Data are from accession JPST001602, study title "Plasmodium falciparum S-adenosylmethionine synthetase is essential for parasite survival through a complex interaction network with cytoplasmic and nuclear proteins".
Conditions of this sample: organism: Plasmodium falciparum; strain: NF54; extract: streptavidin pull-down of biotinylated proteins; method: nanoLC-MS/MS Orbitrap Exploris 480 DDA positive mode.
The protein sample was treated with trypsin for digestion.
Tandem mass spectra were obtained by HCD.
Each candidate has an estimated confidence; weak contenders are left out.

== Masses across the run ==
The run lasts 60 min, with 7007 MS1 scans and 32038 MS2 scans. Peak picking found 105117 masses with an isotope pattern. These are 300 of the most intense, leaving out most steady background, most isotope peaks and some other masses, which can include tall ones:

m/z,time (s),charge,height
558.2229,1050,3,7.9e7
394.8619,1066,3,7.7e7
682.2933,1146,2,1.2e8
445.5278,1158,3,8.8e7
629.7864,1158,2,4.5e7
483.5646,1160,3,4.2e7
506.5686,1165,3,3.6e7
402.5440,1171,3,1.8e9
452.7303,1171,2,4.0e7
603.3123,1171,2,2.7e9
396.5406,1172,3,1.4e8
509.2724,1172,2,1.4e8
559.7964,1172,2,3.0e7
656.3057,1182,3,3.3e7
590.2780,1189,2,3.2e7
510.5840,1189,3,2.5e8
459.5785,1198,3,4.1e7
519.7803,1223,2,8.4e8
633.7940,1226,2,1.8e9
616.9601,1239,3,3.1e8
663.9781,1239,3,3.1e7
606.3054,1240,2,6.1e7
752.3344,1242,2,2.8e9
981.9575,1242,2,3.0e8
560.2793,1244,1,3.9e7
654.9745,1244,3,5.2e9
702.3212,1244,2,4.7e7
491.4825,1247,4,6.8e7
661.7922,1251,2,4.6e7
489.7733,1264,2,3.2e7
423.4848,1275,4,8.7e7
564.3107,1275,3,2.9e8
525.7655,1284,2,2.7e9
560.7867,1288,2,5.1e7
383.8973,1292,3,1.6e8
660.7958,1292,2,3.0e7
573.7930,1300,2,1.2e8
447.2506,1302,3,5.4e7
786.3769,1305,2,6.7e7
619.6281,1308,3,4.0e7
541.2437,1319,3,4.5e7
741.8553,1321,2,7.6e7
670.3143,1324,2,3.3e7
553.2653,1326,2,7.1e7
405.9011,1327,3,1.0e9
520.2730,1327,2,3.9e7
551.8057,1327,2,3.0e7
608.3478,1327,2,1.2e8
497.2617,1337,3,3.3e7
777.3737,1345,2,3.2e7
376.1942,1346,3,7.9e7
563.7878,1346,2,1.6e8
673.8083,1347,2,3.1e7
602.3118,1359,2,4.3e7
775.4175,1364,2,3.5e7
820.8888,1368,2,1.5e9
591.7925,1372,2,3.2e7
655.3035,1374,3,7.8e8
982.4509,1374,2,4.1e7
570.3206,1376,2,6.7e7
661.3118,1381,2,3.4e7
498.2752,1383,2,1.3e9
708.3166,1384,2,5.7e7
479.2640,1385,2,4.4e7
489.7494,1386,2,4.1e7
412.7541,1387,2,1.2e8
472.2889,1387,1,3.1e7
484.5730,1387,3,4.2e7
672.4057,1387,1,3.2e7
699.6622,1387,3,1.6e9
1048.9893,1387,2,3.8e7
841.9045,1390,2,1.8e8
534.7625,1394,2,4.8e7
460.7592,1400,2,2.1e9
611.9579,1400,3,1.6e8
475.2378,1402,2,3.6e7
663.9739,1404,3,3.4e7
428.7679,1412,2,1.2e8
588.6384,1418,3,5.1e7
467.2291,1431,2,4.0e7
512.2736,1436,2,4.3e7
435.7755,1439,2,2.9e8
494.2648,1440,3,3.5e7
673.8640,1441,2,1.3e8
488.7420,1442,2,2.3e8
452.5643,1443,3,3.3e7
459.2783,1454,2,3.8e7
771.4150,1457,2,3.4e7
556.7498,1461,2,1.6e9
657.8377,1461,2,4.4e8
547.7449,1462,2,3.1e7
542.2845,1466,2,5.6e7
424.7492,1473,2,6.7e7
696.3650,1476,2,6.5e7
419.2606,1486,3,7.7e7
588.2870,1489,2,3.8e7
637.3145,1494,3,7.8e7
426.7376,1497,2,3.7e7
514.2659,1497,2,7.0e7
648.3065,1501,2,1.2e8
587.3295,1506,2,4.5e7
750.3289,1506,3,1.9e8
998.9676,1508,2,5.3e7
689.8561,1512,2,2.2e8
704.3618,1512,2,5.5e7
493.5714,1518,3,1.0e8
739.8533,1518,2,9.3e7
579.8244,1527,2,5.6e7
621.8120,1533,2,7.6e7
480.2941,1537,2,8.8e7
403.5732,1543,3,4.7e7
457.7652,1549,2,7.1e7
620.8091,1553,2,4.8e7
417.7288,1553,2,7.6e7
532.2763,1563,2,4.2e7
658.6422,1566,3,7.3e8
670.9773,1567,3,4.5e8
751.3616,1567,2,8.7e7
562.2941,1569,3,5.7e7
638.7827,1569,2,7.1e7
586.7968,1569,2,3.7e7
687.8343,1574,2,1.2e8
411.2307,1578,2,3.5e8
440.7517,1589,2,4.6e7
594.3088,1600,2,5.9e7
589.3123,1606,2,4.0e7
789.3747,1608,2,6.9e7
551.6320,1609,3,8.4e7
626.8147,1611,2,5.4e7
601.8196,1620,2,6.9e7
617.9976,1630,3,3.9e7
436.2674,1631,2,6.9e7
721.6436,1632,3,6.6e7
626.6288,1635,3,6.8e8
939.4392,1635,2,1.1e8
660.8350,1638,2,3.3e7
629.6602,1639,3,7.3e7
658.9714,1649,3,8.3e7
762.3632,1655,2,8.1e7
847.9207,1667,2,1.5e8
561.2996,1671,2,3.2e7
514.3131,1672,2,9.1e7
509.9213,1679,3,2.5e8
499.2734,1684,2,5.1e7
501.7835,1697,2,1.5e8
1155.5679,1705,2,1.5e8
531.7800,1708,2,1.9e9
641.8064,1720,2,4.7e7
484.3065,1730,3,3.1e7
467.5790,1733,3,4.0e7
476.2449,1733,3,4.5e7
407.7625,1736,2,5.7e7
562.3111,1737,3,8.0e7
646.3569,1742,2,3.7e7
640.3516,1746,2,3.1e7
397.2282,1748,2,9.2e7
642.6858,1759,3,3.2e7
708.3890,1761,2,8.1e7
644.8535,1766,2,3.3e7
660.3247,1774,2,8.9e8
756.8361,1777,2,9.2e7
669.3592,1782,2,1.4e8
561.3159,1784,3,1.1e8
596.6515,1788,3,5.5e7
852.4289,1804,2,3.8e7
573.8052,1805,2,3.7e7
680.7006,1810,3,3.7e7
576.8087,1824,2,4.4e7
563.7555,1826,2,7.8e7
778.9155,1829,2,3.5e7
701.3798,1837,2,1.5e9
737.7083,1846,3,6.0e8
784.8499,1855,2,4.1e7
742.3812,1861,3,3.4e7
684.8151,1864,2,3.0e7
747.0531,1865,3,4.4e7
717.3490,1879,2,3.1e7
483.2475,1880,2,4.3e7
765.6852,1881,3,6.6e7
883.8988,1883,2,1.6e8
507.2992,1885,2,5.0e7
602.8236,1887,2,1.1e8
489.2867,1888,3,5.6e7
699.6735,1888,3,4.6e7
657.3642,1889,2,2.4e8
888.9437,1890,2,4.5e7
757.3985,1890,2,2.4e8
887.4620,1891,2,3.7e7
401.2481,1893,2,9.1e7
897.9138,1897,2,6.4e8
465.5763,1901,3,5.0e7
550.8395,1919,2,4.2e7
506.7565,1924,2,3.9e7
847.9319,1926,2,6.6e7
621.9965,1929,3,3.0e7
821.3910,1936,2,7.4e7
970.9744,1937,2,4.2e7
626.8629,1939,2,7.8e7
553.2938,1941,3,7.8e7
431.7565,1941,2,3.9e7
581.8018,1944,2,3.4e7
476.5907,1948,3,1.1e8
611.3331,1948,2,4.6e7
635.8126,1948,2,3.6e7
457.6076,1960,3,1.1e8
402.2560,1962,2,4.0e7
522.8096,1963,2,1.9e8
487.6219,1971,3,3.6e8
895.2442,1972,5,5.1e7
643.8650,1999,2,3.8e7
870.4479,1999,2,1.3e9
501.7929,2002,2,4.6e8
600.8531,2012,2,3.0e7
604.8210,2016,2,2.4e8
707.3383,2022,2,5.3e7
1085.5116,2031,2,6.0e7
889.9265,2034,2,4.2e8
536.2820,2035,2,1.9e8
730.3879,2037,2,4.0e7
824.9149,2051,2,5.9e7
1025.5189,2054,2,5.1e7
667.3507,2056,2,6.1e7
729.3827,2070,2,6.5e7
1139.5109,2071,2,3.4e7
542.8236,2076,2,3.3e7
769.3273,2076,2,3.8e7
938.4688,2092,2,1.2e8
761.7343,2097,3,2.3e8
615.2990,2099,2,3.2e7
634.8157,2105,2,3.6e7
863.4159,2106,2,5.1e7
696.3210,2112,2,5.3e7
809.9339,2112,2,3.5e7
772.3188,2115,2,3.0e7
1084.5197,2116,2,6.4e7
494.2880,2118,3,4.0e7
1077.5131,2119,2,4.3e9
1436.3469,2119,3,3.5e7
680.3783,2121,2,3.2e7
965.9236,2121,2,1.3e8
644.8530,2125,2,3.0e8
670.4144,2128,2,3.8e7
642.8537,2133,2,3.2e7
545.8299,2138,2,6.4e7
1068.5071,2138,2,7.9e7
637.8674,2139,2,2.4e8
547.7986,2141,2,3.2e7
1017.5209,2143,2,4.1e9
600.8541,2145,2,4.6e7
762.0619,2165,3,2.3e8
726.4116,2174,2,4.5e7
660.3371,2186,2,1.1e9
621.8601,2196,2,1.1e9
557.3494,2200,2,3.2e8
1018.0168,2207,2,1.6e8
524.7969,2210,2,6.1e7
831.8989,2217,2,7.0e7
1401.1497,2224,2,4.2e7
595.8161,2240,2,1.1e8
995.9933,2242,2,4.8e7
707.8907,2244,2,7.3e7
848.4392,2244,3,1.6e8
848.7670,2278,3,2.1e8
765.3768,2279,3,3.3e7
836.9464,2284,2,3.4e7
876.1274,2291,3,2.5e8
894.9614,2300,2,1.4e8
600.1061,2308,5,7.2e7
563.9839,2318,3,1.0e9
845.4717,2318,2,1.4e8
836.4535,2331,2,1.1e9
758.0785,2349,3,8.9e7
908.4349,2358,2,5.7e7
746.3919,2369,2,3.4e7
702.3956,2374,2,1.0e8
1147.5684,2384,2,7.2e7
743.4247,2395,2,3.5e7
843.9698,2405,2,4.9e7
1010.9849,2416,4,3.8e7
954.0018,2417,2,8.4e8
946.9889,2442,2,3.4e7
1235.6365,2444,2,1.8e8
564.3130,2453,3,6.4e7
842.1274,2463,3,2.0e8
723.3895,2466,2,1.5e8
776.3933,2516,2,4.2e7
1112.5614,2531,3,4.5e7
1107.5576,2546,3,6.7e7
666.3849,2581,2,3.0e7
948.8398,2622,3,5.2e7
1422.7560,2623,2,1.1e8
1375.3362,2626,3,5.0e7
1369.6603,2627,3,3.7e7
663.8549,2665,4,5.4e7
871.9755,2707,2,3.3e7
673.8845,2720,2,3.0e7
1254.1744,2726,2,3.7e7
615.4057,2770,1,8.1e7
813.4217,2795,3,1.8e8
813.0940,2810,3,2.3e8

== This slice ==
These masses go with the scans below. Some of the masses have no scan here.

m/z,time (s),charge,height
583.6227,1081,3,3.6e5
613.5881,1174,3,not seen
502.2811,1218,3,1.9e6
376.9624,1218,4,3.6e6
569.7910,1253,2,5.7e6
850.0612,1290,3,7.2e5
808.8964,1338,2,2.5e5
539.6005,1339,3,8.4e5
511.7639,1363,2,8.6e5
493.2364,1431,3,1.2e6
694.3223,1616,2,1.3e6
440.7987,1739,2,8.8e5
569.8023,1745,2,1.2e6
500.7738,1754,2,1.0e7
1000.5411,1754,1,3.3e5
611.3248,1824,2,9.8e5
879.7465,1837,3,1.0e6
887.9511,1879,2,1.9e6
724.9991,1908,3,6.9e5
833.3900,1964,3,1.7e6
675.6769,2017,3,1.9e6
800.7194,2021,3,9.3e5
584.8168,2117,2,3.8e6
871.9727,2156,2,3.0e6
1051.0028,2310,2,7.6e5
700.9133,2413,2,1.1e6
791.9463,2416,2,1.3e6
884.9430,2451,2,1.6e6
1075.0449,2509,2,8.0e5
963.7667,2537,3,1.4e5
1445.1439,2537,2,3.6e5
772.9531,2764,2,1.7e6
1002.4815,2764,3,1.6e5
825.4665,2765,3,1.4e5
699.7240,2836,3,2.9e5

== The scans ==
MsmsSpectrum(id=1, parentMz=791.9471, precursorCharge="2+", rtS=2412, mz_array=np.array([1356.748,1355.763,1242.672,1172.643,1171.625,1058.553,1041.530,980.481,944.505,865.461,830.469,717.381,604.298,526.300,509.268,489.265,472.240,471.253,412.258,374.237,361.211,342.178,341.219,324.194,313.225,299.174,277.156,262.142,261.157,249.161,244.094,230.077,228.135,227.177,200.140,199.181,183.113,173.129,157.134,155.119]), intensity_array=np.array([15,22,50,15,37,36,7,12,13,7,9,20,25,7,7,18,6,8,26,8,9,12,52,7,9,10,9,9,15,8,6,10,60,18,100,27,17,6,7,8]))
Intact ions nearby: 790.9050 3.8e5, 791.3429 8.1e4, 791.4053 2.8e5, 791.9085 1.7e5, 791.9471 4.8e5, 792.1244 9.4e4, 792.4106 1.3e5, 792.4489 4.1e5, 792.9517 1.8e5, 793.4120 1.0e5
Shortlist:
#1 NLLAINNLIDQVDK (very strong)
Annotated peaks:
  200.140 a2
  228.135 b2
  341.219 b3
  1242.672 y11
  1171.625 y10
  1058.553 y9
  199.181 internal-LL-CO
  412.258 b4
  604.298 y5
  1355.763 y12
  717.381 y6
  227.177 internal-LL
  489.265 y4
  944.505 y8
  342.178 internal-INN
  299.174 internal-AIN
  361.211 y3
  313.225 a3
  262.142 y2
  830.469 y7
  471.253 y4-H2O
  1041.530 y9-NH3
  324.194 b3-NH3
  244.094 internal-DQ
  472.240 y4-NH3

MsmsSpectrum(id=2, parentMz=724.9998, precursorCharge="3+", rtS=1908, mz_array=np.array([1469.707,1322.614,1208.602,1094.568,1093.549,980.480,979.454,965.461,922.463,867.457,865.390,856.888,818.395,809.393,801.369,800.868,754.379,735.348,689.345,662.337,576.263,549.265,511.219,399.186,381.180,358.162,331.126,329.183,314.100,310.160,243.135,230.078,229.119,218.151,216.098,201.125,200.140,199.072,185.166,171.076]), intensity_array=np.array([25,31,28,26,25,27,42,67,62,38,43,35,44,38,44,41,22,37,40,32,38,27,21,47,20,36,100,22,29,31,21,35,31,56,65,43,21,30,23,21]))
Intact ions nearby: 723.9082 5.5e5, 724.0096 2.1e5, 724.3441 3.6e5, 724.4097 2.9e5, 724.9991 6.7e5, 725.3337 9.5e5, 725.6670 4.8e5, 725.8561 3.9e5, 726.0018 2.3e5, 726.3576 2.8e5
Shortlist:
#1 TNDLEMFNDKFELNDEAK (very strong)
Annotated peaks:
  331.126 b3
  965.461 y8
  216.098 b2
  218.151 y2
  818.395 y7
  801.369 y7-NH3
  865.390 y14++
  201.125 y2-NH3
  979.454 y16++
  800.868 y13++
  689.345 y6
  576.263 y5
  735.348 y12++
  358.162 internal-DLE
  230.078 internal-ND
  856.888 y14-NH3++
  1322.614 y11
  229.119 internal-DL
  199.072 b2-NH3
  314.100 b3-NH3
  1208.602 y10
  1469.707 y12
  1093.549 y9
  329.183 y3-H2O
  200.140 y2-H2O
  243.135 internal-LE

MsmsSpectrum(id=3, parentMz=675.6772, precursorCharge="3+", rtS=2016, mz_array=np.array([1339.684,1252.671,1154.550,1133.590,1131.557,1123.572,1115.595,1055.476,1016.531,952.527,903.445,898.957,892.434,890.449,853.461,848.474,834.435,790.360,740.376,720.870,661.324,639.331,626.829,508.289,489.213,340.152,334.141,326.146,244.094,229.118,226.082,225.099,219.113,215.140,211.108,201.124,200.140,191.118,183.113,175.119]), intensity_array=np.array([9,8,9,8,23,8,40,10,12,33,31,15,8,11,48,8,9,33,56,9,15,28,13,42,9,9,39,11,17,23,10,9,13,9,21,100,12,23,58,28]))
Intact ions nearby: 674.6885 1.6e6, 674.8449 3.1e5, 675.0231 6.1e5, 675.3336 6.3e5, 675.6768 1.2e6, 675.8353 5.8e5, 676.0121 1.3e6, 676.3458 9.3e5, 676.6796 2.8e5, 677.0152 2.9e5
Shortlist:
#1 EVENITSHYVITMGLYR (very strong)
Annotated peaks:
  201.124 a2
  740.376 y6
  853.461 y7
  508.289 y4
  1115.595 y9
  952.527 y8
  639.331 y5
  175.119 y1
  229.118 b2
  211.108 b2-H2O
  244.094 internal-EN
  898.957 y15++
  626.829 y10++
  890.449 y15-NH3++
  326.146 internal-TSH
  226.082 internal-EN-H2O
  1055.476 b9-H2O
  720.870 y12++
  834.435 y14++
  489.213 internal-TSHY
  225.099 internal-SH
  1339.684 y11
  215.140 internal-IT
  1154.550 b10-H2O
  340.152 b3-H2O
Probable co-eluting peptide: FADLLEEEIDR (2+, m/z 675.33): b2 219.113, b3 334.141, y6 790.360, y7 903.445, y8 1016.531, y9 1131.557

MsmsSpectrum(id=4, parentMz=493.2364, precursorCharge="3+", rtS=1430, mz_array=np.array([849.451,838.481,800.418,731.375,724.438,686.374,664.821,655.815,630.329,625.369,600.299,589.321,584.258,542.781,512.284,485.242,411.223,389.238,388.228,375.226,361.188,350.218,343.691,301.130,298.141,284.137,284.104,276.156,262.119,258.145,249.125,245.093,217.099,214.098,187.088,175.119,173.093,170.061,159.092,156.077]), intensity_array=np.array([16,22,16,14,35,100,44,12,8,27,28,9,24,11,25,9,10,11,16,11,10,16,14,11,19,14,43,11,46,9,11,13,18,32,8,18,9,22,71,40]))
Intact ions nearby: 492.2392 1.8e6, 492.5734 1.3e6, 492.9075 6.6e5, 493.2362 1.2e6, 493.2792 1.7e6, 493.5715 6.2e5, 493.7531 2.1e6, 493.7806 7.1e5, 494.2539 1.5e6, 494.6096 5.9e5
Shortlist:
#1 KIIC(+57.02)DTYGGWGAH (moderate)
Annotated peaks:
  159.092 Imm-W
  156.077 y1
  584.258 y6
  284.137 y3
  731.375 b6
  630.329 b5

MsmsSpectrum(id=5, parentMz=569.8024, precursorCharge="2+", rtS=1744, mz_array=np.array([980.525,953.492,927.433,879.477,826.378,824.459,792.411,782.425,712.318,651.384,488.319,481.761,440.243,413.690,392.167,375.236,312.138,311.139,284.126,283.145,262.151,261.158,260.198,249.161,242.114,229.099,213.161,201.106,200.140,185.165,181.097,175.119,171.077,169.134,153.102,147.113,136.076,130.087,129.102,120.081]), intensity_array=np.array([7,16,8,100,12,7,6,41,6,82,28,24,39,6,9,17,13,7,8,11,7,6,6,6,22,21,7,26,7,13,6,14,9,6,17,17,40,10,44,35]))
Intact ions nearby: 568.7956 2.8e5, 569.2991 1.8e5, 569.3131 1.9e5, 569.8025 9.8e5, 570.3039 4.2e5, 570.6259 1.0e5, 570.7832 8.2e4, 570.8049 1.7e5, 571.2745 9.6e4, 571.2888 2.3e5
Shortlist:
#1 ASTPMYILSR (very strong)
Annotated peaks:
  879.477 y7
  651.384 y5
  782.425 y6
  136.076 Imm-Y
  440.243 y7++
  488.319 y4
  201.106 internal-PM-CO
  481.761 y8-H2O++
  242.114 b3-H2O
  229.099 internal-PM
  375.236 y3
  175.119 y1
  392.167 internal-PMY
  262.151 y2
  980.525 y8

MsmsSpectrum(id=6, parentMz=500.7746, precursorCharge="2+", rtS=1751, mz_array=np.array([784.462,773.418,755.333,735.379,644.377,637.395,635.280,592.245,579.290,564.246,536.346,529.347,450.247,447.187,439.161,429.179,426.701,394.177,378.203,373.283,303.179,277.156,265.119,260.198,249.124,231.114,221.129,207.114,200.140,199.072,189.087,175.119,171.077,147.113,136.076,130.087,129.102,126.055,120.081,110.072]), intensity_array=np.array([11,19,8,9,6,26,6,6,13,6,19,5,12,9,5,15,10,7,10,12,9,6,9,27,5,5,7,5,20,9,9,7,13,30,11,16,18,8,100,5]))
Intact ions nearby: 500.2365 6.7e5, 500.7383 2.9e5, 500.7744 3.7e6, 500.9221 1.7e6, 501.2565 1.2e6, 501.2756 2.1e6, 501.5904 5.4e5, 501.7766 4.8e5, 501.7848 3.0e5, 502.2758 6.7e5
Shortlist:
#1 ESFTYIIK (very strong)
Annotated peaks:
  120.081 Imm-F
  147.113 y1
  260.198 y2
  637.395 y5
  536.346 y4
  129.102 y1-H2O
  130.087 y1-NH3
  373.283 y3
  784.462 y6
  136.076 Imm-Y
  378.203 internal-TYI
  265.119 internal-TY
  199.072 b2-H2O
  447.187 b4-H2O
  189.087 a2
  221.129 internal-FT-CO
  277.156 internal-YI
  249.124 internal-FT
  231.114 internal-FT-H2O
Probable co-eluting peptide: ADHDLTIGVEFGAR (3+, m/z 500.92): y1 175.119, y3 303.179, b4 439.161, y4 450.247, y5 579.290, y7 735.379

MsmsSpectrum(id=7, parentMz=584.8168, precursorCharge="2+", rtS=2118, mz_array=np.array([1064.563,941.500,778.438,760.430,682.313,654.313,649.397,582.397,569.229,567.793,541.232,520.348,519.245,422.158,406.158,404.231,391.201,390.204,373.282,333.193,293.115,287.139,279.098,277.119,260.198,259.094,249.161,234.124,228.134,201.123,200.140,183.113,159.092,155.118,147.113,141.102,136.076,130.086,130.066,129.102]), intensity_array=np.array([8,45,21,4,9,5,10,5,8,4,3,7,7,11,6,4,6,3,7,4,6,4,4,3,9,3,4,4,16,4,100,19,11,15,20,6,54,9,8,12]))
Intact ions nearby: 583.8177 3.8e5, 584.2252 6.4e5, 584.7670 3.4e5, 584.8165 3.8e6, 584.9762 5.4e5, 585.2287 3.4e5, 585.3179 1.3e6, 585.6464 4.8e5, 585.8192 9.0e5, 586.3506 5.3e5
Shortlist:
#1 NLYEEFLIK (very strong)
Annotated peaks:
  200.140 a2
  136.076 Imm-Y
  941.500 y7
  778.438 y6
  147.113 y1
  228.134 b2
  129.102 y1-H2O
  422.158 internal-YEE
  649.397 y5
  130.086 y1-NH3
  260.198 y2
  569.229 internal-YEEF
  520.348 y4
  373.282 y3
  519.245 internal-EEFL
  293.115 internal-YE
  391.201 b3
  760.430 y6-H2O
  259.094 internal-EE
  390.204 internal-EFL
  277.119 internal-EF

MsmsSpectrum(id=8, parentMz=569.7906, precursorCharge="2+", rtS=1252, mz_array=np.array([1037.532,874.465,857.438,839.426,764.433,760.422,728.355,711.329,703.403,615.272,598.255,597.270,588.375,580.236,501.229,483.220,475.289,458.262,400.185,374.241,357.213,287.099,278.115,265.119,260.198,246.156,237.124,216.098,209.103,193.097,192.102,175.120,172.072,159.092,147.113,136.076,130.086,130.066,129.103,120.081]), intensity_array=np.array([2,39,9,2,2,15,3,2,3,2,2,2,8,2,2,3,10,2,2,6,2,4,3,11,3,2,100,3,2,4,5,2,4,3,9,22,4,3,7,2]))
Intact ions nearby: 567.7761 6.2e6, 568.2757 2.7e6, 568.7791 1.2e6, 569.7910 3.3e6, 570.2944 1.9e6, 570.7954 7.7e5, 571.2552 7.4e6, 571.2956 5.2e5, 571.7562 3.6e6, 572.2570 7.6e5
Shortlist:
#1 TYNGDITNIK (very strong)
Annotated peaks:
  237.124 a2
  874.465 y8
  136.076 Imm-Y
  760.422 y7
  265.119 b2
  475.289 y4
  857.438 y8-NH3
  147.113 y1
  588.375 y5
  129.103 y1-H2O
  374.241 y3
  130.086 y1-NH3
  287.099 internal-NGD
  172.072 internal-NG
  260.198 y2
  216.098 internal-TN
  703.403 y6
  278.115 internal-YN
  357.213 y3-NH3
  400.185 internal-NGDI
  1037.532 y9
  458.262 y4-NH3

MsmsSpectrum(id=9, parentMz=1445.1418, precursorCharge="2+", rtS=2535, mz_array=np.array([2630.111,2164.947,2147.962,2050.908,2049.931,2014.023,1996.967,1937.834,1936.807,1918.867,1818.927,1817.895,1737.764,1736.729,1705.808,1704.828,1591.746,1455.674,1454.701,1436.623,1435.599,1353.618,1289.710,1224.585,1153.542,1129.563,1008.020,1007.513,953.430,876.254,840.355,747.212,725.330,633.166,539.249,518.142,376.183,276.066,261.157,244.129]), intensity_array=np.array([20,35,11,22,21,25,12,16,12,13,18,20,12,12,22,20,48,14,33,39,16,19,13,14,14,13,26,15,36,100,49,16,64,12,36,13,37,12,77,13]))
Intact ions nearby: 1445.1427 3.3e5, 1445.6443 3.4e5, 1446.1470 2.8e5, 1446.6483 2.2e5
Shortlist: unknown

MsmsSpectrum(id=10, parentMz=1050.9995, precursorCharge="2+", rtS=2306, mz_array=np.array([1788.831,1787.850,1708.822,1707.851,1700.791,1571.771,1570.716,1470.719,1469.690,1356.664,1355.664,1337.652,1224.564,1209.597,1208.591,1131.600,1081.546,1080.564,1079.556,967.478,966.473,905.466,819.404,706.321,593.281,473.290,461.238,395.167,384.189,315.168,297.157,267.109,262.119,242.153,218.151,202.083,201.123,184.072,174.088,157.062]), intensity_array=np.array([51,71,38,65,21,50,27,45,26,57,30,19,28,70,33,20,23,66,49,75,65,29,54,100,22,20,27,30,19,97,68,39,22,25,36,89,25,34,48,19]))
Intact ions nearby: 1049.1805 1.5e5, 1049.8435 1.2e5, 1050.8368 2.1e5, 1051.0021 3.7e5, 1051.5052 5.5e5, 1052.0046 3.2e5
Shortlist:
#1 NSISETNFELFINMNEAK (very strong)
Annotated peaks:
  706.321 y6
  315.168 b3
  202.083 b2
  967.478 y8 isotope
  297.157 b3-H2O
  1080.564 y9 isotope
  966.473 y8
  819.404 y7
  1079.556 y9
  174.088 a2
  218.151 y2
  184.072 b2-H2O
  1208.591 y10
  1355.664 y11
  461.238 y4
  1469.690 y12
  201.123 y2-NH3
  262.119 internal-NF
  384.189 b4-H2O
  1337.652 y11-H2O

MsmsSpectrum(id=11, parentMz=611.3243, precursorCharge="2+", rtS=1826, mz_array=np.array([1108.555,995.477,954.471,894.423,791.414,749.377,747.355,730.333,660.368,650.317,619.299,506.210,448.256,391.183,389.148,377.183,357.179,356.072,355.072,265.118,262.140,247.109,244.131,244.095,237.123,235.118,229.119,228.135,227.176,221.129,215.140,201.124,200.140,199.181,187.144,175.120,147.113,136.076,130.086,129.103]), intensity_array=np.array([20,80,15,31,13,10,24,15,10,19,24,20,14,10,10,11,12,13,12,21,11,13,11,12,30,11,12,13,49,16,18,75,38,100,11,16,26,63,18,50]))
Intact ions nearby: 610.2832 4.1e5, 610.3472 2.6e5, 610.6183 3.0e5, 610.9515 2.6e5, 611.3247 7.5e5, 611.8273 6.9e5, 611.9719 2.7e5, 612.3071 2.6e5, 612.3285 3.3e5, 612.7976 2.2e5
Shortlist:
#1 ILTFQIDEDK (very strong)
Annotated peaks:
  199.181 a2
  995.477 y8
  201.124 internal-ID-CO
  129.103 y1-H2O
  227.176 b2
  894.423 y7
  147.113 y1
  619.299 y5
  747.355 y6
  1108.555 y9
  506.210 y4
  215.140 internal-LT
  130.086 y1-NH3
  730.333 y6-NH3
  357.179 internal-QID
  229.119 internal-ID
  262.140 y2
  187.144 internal-LT-CO
  377.183 internal-TFQ
  244.131 y2-H2O
  391.183 y3

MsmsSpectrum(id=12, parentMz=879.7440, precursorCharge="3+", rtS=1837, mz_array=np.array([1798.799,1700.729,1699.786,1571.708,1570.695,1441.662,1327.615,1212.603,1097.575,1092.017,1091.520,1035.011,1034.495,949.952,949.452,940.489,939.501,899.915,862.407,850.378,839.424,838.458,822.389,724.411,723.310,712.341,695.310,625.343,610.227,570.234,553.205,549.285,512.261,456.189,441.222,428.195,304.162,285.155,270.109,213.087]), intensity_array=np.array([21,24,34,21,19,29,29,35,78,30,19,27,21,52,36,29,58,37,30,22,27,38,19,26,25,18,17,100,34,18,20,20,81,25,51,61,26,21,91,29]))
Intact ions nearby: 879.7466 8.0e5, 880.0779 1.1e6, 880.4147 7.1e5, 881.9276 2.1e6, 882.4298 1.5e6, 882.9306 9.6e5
Shortlist:
#1 GPDWNGIVVEENDDGTTNVLAHER (very strong)
Annotated peaks:
  625.343 y5
  270.109 b3
  512.261 y4
  1097.575 y10
  428.195 a4
  939.501 y8
  949.952 y17++ isotope
  441.222 y3
  838.458 y7
  899.915 y16++
  949.452 y17++
  1212.603 y11
  1699.786 y15
  610.227 b6-NH3
  1092.017 y20++ isotope
  1327.615 y12
  1441.662 y13
  213.087 internal-PD
  724.411 y6
  304.162 y2
  456.189 b4
  723.310 b7-NH3
  850.378 y15++
  1034.495 y19++
  1571.708 y14 isotope
  285.155 internal-NGI
  1798.799 y16
  553.205 b5-NH3
  549.285 y10++
  822.389 b8-NH3
  1570.695 y14
  1091.520 y20++
  712.341 y13-H2O++
  570.234 b5

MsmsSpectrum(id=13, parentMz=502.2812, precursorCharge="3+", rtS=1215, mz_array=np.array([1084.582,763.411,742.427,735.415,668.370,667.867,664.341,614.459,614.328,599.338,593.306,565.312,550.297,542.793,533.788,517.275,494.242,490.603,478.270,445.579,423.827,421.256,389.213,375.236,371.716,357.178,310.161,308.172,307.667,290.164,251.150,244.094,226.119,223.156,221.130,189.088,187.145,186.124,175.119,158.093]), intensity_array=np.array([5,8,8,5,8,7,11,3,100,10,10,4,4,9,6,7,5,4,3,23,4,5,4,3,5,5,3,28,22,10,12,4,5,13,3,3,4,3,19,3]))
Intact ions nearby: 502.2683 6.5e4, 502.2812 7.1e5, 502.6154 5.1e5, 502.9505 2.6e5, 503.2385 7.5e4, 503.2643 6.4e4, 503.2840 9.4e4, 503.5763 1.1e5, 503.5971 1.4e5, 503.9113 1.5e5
Shortlist:
#1 GIHIENVKPQVDR (very strong)
Annotated peaks:
  614.328 y5
  308.172 b3
  445.579 y11+++
  307.667 y5++
  175.119 y1
  223.156 internal-IH-CO
  251.150 internal-IH
  664.341 b6
  290.164 b3-H2O
  599.338 y10++
  542.793 y9++
  742.427 y6
  763.411 b7
  668.370 y11++ isotope
  517.275 y4
  667.867 y11++
  533.788 y9-H2O++
  226.119 internal-PQ
  371.716 y6++
  421.256 b4
  1084.582 y9
  357.178 internal-IEN
  735.415 a7
  389.213 y3
  550.297 b5
  244.094 internal-EN
  158.093 y1-NH3
  478.270 y8++

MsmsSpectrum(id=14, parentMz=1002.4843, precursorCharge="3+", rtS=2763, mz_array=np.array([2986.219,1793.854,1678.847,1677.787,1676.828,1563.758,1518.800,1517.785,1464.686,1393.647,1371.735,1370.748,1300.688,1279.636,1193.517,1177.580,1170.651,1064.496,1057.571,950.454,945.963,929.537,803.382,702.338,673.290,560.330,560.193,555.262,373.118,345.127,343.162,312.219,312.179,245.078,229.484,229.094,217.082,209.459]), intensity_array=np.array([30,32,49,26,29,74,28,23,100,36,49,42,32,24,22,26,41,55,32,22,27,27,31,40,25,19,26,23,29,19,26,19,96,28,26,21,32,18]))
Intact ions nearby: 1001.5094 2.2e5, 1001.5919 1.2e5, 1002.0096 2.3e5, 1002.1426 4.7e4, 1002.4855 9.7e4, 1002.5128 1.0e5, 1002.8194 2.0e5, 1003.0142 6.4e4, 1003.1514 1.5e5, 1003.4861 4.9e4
Shortlist:
#1 DESNNLNSLNDILVADTINFTFGADHR (very strong)
Annotated peaks:
  1464.686 y13
  312.179 y2
  1563.758 y14
  1064.496 y9
  702.338 y6
  1393.647 y12
  217.082 a2
  803.382 y7
  1676.828 y15
  245.078 b2
  1177.580 y10
  343.162 y6-NH3++
  560.193 b5
  673.290 b6
  555.262 y5
  950.454 y8
  229.094 internal-NN

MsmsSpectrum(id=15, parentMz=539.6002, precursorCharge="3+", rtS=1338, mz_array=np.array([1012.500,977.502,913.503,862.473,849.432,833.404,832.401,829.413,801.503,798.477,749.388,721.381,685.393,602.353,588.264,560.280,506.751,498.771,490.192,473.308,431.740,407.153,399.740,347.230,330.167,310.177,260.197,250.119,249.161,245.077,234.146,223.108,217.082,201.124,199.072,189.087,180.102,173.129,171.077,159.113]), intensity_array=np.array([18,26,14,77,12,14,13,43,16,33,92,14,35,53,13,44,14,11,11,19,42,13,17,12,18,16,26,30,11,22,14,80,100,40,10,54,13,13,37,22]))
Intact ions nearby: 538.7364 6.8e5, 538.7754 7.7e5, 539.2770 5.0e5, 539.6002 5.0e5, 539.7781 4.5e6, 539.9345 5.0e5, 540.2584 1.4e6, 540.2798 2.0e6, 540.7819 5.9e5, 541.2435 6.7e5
Shortlist:
#1 NYVDIYQEETSKK (strong)
Annotated peaks:
  250.119 a2
  1012.500 y8
  833.404 y7-NH3 isotope
  721.381 y6
  506.751 y8++
  832.401 y7-NH3
  588.264 b5-NH3
  849.432 y7
Probable co-eluting peptide: TDLM(+15.99)ENVIK (2+, m/z 539.78): b2 217.082, y2 260.197, b3 330.167, y4 473.308, y5 602.353, y6 749.388, y7 862.473, y8 977.502

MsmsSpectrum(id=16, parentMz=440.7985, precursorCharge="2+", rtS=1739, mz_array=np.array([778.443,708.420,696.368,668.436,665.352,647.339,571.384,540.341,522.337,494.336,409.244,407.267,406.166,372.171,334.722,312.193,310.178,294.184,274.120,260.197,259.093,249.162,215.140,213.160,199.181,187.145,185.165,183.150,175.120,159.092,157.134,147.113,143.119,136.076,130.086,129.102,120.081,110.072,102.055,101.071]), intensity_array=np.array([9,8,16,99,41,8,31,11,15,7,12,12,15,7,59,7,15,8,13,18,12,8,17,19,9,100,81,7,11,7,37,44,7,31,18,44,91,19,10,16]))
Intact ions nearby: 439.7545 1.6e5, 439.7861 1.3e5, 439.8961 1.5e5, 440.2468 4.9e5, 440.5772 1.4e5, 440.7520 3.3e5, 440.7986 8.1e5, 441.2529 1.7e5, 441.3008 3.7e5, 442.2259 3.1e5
Shortlist:
#1 VIPPTLLK (very strong)
Annotated peaks:
  668.436 y6
  185.165 a2
  334.722 y6++
  147.113 y1
  129.102 y1-H2O
  571.384 y5
  213.160 b2
  130.086 y1-NH3
  260.197 y2
  407.267 b4
  409.244 internal-IPPT
  294.184 internal-PTL-H2O
  312.193 internal-PTL

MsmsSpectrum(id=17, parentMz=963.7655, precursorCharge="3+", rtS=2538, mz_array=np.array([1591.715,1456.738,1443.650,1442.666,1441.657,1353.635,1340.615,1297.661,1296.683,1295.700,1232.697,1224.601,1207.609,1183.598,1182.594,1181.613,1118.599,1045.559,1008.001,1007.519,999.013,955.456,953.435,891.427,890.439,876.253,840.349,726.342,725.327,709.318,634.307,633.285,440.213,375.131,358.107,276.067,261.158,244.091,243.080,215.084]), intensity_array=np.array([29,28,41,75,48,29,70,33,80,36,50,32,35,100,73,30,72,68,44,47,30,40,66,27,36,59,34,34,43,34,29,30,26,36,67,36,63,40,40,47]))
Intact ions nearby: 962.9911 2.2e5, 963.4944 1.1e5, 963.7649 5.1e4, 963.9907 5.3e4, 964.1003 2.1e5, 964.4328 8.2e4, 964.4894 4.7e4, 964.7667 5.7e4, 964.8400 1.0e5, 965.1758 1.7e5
Shortlist:
#1 C(+39.99)VDC(+57.02)DNEPVLLHTEATVIDWYDNK (weak)
Annotated peaks:
  358.107 b3
  953.435 y7
  261.158 y2
  876.253 b7
  1007.519 y17++
  215.084 a2
  725.327 y5
  243.080 b2
  375.131 internal-VDC(+57.02)
  840.349 y6
  1224.601 y10
  999.013 y17-NH3++
  1353.635 y11
  440.213 internal-NEPV

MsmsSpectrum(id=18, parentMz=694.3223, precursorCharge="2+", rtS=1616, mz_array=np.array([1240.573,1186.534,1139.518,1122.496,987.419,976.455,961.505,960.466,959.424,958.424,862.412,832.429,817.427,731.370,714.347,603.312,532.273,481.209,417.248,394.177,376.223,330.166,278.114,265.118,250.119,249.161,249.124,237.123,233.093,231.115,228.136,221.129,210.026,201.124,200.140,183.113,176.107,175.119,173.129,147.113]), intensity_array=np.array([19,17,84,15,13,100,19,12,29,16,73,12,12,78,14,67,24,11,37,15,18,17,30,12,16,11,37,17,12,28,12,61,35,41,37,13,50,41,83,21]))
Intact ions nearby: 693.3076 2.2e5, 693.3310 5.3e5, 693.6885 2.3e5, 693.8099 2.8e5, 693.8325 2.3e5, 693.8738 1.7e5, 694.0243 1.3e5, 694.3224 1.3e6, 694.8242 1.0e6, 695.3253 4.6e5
Shortlist:
#1 FTYNMQADLER (very strong)
Annotated peaks:
  976.455 y8
  1139.518 y9
  731.370 y6
  862.412 y7
  603.312 y5
  221.129 a2
  175.119 y1
  417.248 y3
  249.124 b2
  278.114 internal-YN
  959.424 y8-NH3
  231.115 b2-H2O
  532.273 y4
  1240.573 y10
  237.123 internal-TY-CO
  250.119 internal-YN-CO
  394.177 b3-H2O
  1122.496 y9-NH3
  714.347 y6-NH3
  265.118 internal-TY

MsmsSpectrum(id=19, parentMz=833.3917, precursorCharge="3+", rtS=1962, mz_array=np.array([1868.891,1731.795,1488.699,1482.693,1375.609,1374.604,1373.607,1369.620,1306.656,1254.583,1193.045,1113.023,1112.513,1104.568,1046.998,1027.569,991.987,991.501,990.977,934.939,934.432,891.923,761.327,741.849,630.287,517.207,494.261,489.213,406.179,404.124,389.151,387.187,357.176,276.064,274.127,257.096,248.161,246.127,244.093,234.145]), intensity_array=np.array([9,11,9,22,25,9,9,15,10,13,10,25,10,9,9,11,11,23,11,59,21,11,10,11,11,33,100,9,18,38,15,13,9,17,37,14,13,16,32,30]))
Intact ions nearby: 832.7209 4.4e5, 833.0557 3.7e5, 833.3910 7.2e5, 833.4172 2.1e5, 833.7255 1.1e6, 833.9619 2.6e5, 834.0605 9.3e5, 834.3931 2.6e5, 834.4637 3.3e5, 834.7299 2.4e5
Shortlist:
#1 IC(+57.02)DQISDAILDSC(+57.02)LREDPYSK (very strong)
Annotated peaks:
  494.261 y4
  934.939 y16++
  404.124 internal-C(+57.02)DQ
  274.127 b2
  517.207 b4
  244.093 internal-DQ
  234.145 y2
  1113.023 y19++
  1482.693 y12
  276.064 internal-C(+57.02)D
  246.127 a2
  1369.620 y11
  389.151 b3
  1254.583 y10
  387.187 internal-ISDA
  741.849 y12++
  630.287 b5
  1193.045 y20++
  1046.998 y18-NH3++
  489.213 a4
  357.176 internal-DQI
  1868.891 y16

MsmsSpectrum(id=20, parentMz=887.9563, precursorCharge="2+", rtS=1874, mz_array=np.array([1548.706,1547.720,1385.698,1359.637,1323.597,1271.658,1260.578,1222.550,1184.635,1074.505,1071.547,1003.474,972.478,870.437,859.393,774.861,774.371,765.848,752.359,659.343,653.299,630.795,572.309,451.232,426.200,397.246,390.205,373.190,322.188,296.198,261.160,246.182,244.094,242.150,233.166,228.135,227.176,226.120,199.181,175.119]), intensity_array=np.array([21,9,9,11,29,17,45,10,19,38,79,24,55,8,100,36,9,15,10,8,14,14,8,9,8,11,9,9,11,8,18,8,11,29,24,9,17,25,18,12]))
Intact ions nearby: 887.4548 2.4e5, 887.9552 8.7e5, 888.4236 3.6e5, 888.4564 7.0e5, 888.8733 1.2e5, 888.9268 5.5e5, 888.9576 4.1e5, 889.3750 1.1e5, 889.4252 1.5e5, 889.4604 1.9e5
Shortlist:
#1 FLENSIVLPENETNR (very strong)
Annotated peaks:
  859.393 y7
  1071.547 y9
  972.478 y8
  233.166 a2
  1184.635 y10
  261.160 b2
  1271.658 y11
  175.119 y1
  244.094 internal-EN
  1385.698 b12
  390.205 b3
Probable co-eluting peptide: ILSTVWANHVSDEFR (2+, m/z 887.45): b2 227.176, y2 322.188, y3 451.232, y6 752.359, y9 1074.505, y10 1260.578, y13 1547.720

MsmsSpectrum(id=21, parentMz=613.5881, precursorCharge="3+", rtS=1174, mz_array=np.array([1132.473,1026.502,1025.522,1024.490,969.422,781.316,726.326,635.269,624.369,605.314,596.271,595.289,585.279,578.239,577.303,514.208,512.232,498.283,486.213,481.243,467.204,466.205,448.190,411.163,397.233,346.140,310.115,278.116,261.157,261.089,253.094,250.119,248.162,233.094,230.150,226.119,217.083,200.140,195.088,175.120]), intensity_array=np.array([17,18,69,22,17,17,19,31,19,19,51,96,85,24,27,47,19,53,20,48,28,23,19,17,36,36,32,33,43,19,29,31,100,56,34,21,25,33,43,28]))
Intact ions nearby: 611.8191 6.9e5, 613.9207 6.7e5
Shortlist:
#1 YNYEHYENNMGYNK (very strong)
Annotated peaks:
  481.243 y4
  261.157 y2
  278.116 b2
  250.119 a2
  635.269 y10++
  726.326 y6
  261.089 b2-NH3
  1132.473 y9
  781.316 y12++
  969.422 y8

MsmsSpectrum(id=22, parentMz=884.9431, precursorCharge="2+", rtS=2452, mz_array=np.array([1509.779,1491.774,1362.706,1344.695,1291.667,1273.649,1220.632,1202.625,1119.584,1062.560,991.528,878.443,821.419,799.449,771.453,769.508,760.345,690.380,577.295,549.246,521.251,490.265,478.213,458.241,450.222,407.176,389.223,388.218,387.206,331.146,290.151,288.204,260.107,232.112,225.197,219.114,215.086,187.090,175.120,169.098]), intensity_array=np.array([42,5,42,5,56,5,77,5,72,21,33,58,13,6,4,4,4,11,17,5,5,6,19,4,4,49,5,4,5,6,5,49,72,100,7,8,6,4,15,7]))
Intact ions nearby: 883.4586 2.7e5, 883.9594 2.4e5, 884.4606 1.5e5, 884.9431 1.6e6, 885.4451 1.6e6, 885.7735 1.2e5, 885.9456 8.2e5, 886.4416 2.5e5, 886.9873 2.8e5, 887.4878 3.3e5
Shortlist:
#1 C(+57.02)VFAATGALGMLSSDLR (very strong)
Annotated peaks:
  232.112 a2
  1220.632 y12
  260.107 b2
  1119.584 y11
  878.443 y8
  1291.667 y13
  407.176 b3
  288.204 y2
  1362.706 y14
  1509.779 y15
  991.528 y9
  1062.560 y10
  478.213 b4
  577.295 y5
  175.120 y1
  821.419 y7
  690.380 y6
  219.114 internal-FA
  490.265 y4
  1273.649 y13-H2O
  1491.774 y15-H2O
  1344.695 y14-H2O
  1202.625 y12-H2O
  290.151 internal-FAA
  549.246 b5
  521.251 a5
  450.222 a4
  760.345 b8-H2O

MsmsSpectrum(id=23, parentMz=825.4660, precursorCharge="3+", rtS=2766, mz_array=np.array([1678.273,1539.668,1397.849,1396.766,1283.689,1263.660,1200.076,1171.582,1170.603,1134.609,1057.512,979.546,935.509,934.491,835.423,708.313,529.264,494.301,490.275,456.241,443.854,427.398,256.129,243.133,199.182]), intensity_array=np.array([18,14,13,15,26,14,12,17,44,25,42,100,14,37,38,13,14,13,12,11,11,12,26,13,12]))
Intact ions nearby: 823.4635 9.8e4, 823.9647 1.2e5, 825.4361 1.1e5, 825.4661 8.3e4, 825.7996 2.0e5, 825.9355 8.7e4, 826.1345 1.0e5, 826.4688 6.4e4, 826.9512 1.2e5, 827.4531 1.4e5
Shortlist:
#1 KLNETNIDELLLVPTSSIFSLK (strong)
Annotated peaks:
  979.546 y9
  1170.603 b10
  1057.512 b9
  934.491 b17++
  1283.689 b11
  1396.766 b12
  529.264 b9++
  494.301 y4
  243.133 internal-EL
  490.275 y9++

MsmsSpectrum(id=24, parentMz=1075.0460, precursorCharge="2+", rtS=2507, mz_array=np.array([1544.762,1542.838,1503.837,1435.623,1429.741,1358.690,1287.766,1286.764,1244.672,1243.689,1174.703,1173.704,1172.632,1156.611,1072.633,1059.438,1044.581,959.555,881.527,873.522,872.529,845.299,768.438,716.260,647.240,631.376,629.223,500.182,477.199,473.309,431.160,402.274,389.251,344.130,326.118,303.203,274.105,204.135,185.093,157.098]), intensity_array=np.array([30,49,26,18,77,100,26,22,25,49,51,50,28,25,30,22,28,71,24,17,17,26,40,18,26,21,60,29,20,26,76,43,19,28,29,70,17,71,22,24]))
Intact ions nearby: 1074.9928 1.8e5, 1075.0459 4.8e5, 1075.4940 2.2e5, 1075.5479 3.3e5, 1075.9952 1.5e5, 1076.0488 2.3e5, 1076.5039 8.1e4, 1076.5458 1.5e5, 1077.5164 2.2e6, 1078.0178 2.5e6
Shortlist:
#1 C(+39.99)SLSSESELTISNTALAVVGK (moderate)
Annotated peaks:
  431.160 b4
  204.135 y2
  959.555 y10
  303.203 y3
  629.223 b6-H2O
  1174.703 y12 isotope
  1173.704 y12
  402.274 y4
  1072.633 y11
  326.118 b3-H2O
  500.182 b5-H2O
  344.130 b3
  473.309 y5
  1287.766 y13 isotope
  647.240 b6
  845.299 b8-H2O
  157.098 internal-VG
  1286.764 y13
  1059.438 b10-H2O
  716.260 b7-H2O
  872.529 y9

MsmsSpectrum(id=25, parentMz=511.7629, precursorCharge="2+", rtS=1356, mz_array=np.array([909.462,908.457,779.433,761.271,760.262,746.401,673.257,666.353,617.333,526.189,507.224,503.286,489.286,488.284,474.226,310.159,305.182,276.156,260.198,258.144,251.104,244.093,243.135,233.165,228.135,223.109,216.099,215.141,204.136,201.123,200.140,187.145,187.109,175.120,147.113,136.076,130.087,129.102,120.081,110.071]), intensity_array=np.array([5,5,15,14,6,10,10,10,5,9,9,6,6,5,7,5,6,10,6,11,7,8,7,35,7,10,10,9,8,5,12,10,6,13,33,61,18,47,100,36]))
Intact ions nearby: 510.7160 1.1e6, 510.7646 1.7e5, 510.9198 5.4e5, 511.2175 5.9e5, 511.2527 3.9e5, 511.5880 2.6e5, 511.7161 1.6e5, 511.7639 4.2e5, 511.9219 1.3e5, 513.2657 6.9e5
Shortlist:
#1 NELYNLEK (very strong)
Annotated peaks:
  136.076 Imm-Y
  129.102 y1-H2O
  147.113 y1
  130.087 y1-NH3
  779.433 y6
  258.144 y2-H2O
  666.353 y5
  216.099 a2
  276.156 y2
  244.093 b2
  503.286 y4

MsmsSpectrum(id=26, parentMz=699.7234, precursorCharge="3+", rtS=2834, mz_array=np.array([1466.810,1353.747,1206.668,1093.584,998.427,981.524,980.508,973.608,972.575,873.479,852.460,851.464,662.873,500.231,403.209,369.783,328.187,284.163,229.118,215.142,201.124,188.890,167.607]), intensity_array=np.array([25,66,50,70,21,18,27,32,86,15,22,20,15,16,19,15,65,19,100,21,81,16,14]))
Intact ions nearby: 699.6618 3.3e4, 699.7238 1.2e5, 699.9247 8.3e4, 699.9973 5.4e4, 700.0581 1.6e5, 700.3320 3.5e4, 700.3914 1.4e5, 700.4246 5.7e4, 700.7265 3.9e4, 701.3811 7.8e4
Shortlist:
#1 IDTSTLLFILENYADLKK (strong)
Annotated peaks:
  229.118 b2
  201.124 a2
  1093.584 y9
  1353.747 y11
  1206.668 y10
  980.508 y8
  1466.810 y12
  852.460 y7 isotope
  851.464 y7
  500.231 b5-H2O
  873.479 b8-H2O

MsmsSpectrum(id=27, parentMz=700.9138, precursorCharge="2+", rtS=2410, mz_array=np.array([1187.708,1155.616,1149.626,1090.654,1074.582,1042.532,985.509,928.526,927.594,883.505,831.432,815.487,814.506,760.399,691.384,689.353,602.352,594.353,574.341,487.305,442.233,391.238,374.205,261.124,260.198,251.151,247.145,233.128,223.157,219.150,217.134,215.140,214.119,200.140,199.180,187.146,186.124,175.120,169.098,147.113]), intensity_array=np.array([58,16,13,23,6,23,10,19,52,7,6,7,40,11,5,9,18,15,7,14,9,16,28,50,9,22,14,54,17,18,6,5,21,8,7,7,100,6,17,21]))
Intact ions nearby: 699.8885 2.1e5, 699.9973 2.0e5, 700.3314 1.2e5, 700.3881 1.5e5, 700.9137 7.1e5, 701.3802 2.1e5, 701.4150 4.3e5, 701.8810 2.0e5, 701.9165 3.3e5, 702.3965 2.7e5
Shortlist:
#1 NVPYLLVDNIIK (very strong)
Annotated peaks:
  186.124 a2
  1187.708 y10
  233.128 internal-PY-CO
  927.594 y8
  261.124 internal-PY
  814.506 y7
  374.205 internal-PYL
  1090.654 y9
  214.119 b2
  147.113 y1
  602.352 y5
  594.353 y10++
  260.198 y2
  442.233 internal-LVDN
Probable co-eluting peptide: FVLGGPAADAGLTGR (2+, m/z 701.38): y1 175.120, b2 247.145, y8 760.399, y9 831.432, y11 985.509, y12 1042.532, y13 1155.616

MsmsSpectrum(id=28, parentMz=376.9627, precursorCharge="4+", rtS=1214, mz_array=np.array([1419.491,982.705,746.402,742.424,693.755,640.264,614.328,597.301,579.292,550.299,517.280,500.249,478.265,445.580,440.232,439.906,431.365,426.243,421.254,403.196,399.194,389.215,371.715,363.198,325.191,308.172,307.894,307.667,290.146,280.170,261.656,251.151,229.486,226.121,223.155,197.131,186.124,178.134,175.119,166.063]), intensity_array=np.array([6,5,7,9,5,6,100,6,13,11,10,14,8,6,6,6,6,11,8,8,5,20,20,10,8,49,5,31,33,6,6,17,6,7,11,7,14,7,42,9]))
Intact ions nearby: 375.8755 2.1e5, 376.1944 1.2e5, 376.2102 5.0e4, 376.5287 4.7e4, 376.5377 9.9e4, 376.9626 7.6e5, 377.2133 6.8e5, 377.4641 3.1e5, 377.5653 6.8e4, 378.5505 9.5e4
Same neutral mass as scan 13, in a different charge state and at about the same time. Shared peaks include scan 13's b5, y1, y3, y5, y5++, y6, y6++ and y11+++.
Shortlist:
#1 GIHIENVKPQVDR (very strong)
Annotated peaks:
  614.328 y5
  308.172 b3
  175.119 y1
  290.146 y2
  307.667 y5++
  371.715 y6++
  389.215 y3
  251.151 internal-IH
  500.249 y4-NH3
  223.155 internal-IH-CO
  550.299 b5
  363.198 y6-NH3++
  742.424 y6
  421.254 b4
  226.121 internal-PQ
  445.580 y11+++
  597.301 y5-NH3

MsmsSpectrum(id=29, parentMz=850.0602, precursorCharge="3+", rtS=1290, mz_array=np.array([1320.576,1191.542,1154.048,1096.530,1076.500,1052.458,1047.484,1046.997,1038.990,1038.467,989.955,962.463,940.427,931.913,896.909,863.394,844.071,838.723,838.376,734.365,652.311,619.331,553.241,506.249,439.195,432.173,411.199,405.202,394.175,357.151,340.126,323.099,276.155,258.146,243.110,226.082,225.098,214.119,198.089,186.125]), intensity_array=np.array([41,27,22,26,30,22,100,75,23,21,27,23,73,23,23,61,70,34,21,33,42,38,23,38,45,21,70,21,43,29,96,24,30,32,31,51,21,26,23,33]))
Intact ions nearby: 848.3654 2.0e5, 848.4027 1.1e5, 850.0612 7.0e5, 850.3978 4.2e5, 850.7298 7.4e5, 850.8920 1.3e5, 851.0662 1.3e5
Shortlist:
#1 QNNVNVSTQDKEDNVEDLTEEK (very strong)
Annotated peaks:
  340.126 b3-NH3
  1046.997 y18++
  940.427 y16++
  844.071 precursor-H2O+++
  863.394 y7
  226.082 b2-NH3
  439.195 b4-NH3
  652.311 b6-NH3
  1320.576 y11
  619.331 y5
  506.249 y4
  186.125 internal-NV-CO
  734.365 y6
  258.146 y2-H2O
  243.110 b2
  1076.500 y9
  276.155 y2
  357.151 b3
  1191.542 y10
  989.955 y17++
  1096.530 y19++
  214.119 internal-NV
  931.913 y16-NH3++
  553.241 b5-NH3
  962.463 y8
  896.909 y15++
  405.202 y3
  1038.467 y18-NH3++
  225.098 b2-H2O
  432.173 internal-STQD

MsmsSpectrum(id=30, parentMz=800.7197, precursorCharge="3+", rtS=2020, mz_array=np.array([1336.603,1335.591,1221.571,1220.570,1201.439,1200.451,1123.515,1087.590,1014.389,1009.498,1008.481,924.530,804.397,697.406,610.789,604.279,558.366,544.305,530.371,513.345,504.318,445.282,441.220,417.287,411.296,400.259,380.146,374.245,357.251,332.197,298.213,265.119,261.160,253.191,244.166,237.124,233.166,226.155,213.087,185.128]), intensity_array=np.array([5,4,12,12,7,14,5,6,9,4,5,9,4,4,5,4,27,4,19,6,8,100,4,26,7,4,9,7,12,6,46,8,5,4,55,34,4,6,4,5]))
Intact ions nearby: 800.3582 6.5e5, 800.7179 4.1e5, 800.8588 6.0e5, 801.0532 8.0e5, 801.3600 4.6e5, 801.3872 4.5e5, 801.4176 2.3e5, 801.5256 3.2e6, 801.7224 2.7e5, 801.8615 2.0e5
Shortlist:
#1 KLNLNNINYIWDEDDTYEK (strong)
Annotated peaks:
  1200.451 y9
  1014.389 y8
  924.530 b8
  1087.590 b9
  226.155 b4-H2O++
  697.406 b6
  544.305 b9++
Probable co-eluting peptide: TYDPNGFSLYYMK (2+, m/z 799.87): b2 265.119, b3 380.146, y3 441.220, y4 604.279, y6 804.397

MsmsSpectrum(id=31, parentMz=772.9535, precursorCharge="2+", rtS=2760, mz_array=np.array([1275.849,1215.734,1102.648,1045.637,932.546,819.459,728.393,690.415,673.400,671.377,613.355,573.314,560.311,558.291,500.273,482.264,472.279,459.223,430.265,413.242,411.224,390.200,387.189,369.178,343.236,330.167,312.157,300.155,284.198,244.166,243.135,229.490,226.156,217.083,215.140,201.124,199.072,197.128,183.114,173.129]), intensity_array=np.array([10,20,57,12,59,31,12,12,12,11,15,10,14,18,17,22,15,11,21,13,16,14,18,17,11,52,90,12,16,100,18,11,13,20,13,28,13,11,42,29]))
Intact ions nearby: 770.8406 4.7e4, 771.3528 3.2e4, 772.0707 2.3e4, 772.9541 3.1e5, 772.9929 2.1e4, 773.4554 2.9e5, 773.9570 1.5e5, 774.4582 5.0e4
Shortlist:
#1 LSELGIIEFLSVPK (very strong)
Annotated peaks:
  244.166 y2
  312.157 b3-H2O
  932.546 y8
  1102.648 y10
  330.167 b3
  183.114 b2-H2O
  819.459 y7
  173.129 a2
  201.124 b2
  482.264 b5-H2O
  430.265 y4
  1215.734 y11
  217.083 internal-SE
  243.135 internal-EL
  387.189 internal-SELG
  500.273 b5
  284.198 internal-LGI
  613.355 b6
  472.279 a5
  390.200 internal-IEF
  199.072 internal-SE-H2O
  215.140 internal-EL-CO
  226.156 y2-H2O
  413.242 y4-NH3
  690.415 y6
  1045.637 y9
  673.400 y6-NH3
  300.155 internal-ELG
  343.236 y3
  197.128 internal-VP

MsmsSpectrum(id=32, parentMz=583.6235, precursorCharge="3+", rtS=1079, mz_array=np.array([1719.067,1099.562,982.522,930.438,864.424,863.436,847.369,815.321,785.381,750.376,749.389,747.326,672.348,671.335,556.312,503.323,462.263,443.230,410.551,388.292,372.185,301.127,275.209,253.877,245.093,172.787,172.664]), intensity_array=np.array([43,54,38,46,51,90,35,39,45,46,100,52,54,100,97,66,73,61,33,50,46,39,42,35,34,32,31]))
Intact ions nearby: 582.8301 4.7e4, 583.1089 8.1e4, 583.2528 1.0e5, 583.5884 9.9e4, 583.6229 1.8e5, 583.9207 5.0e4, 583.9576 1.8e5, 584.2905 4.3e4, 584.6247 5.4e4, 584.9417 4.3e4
Shortlist:
#1 KQDALDNTNDMDLKK (very strong)
Annotated peaks:
  749.389 y6
  671.335 b6
  556.312 b5
  863.436 y7
  503.323 y4
  443.230 b4
  388.292 y3
  372.185 b3
  785.381 b7
  275.209 y2

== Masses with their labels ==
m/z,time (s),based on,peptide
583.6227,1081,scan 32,KQDALDNTNDMDLKK
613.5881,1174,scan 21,YNYEHYENNMGYNK
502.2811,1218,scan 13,GIHIENVKPQVDR
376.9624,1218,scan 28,GIHIENVKPQVDR
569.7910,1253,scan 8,TYNGDITNIK
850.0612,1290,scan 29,QNNVNVSTQDKEDNVEDLTEEK
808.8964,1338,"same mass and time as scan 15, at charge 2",NYVDIYQEETSKK
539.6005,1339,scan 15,NYVDIYQEETSKK
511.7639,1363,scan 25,NELYNLEK
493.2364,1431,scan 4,KIIC(+57.02)DTYGGWGAH (uncertain)
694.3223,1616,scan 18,FTYNMQADLER
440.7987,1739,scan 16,VIPPTLLK
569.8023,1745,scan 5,ASTPMYILSR
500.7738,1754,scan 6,ESFTYIIK
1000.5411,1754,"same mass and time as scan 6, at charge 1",ESFTYIIK
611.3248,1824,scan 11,ILTFQIDEDK
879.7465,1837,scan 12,GPDWNGIVVEENDDGTTNVLAHER
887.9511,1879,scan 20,FLENSIVLPENETNR
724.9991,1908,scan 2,TNDLEMFNDKFELNDEAK
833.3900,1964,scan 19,IC(+57.02)DQISDAILDSC(+57.02)LREDPYSK
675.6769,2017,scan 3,EVENITSHYVITMGLYR
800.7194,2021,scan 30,KLNLNNINYIWDEDDTYEK
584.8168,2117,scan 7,NLYEEFLIK
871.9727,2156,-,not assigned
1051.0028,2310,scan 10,NSISETNFELFINMNEAK
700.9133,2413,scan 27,NVPYLLVDNIIK
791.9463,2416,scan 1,NLLAINNLIDQVDK
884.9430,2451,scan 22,C(+57.02)VFAATGALGMLSSDLR
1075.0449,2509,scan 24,C(+39.99)SLSSESELTISNTALAVVGK (uncertain)
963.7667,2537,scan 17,C(+39.99)VDC(+57.02)DNEPVLLHTEATVIDWYDNK (only a guess)
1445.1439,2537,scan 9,not assigned
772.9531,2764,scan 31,LSELGIIEFLSVPK
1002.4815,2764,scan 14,DESNNLNSLNDILVADTINFTFGADHR
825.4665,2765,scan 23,KLNETNIDELLLVPTSSIFSLK
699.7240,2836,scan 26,IDTSTLLFILENYADLKK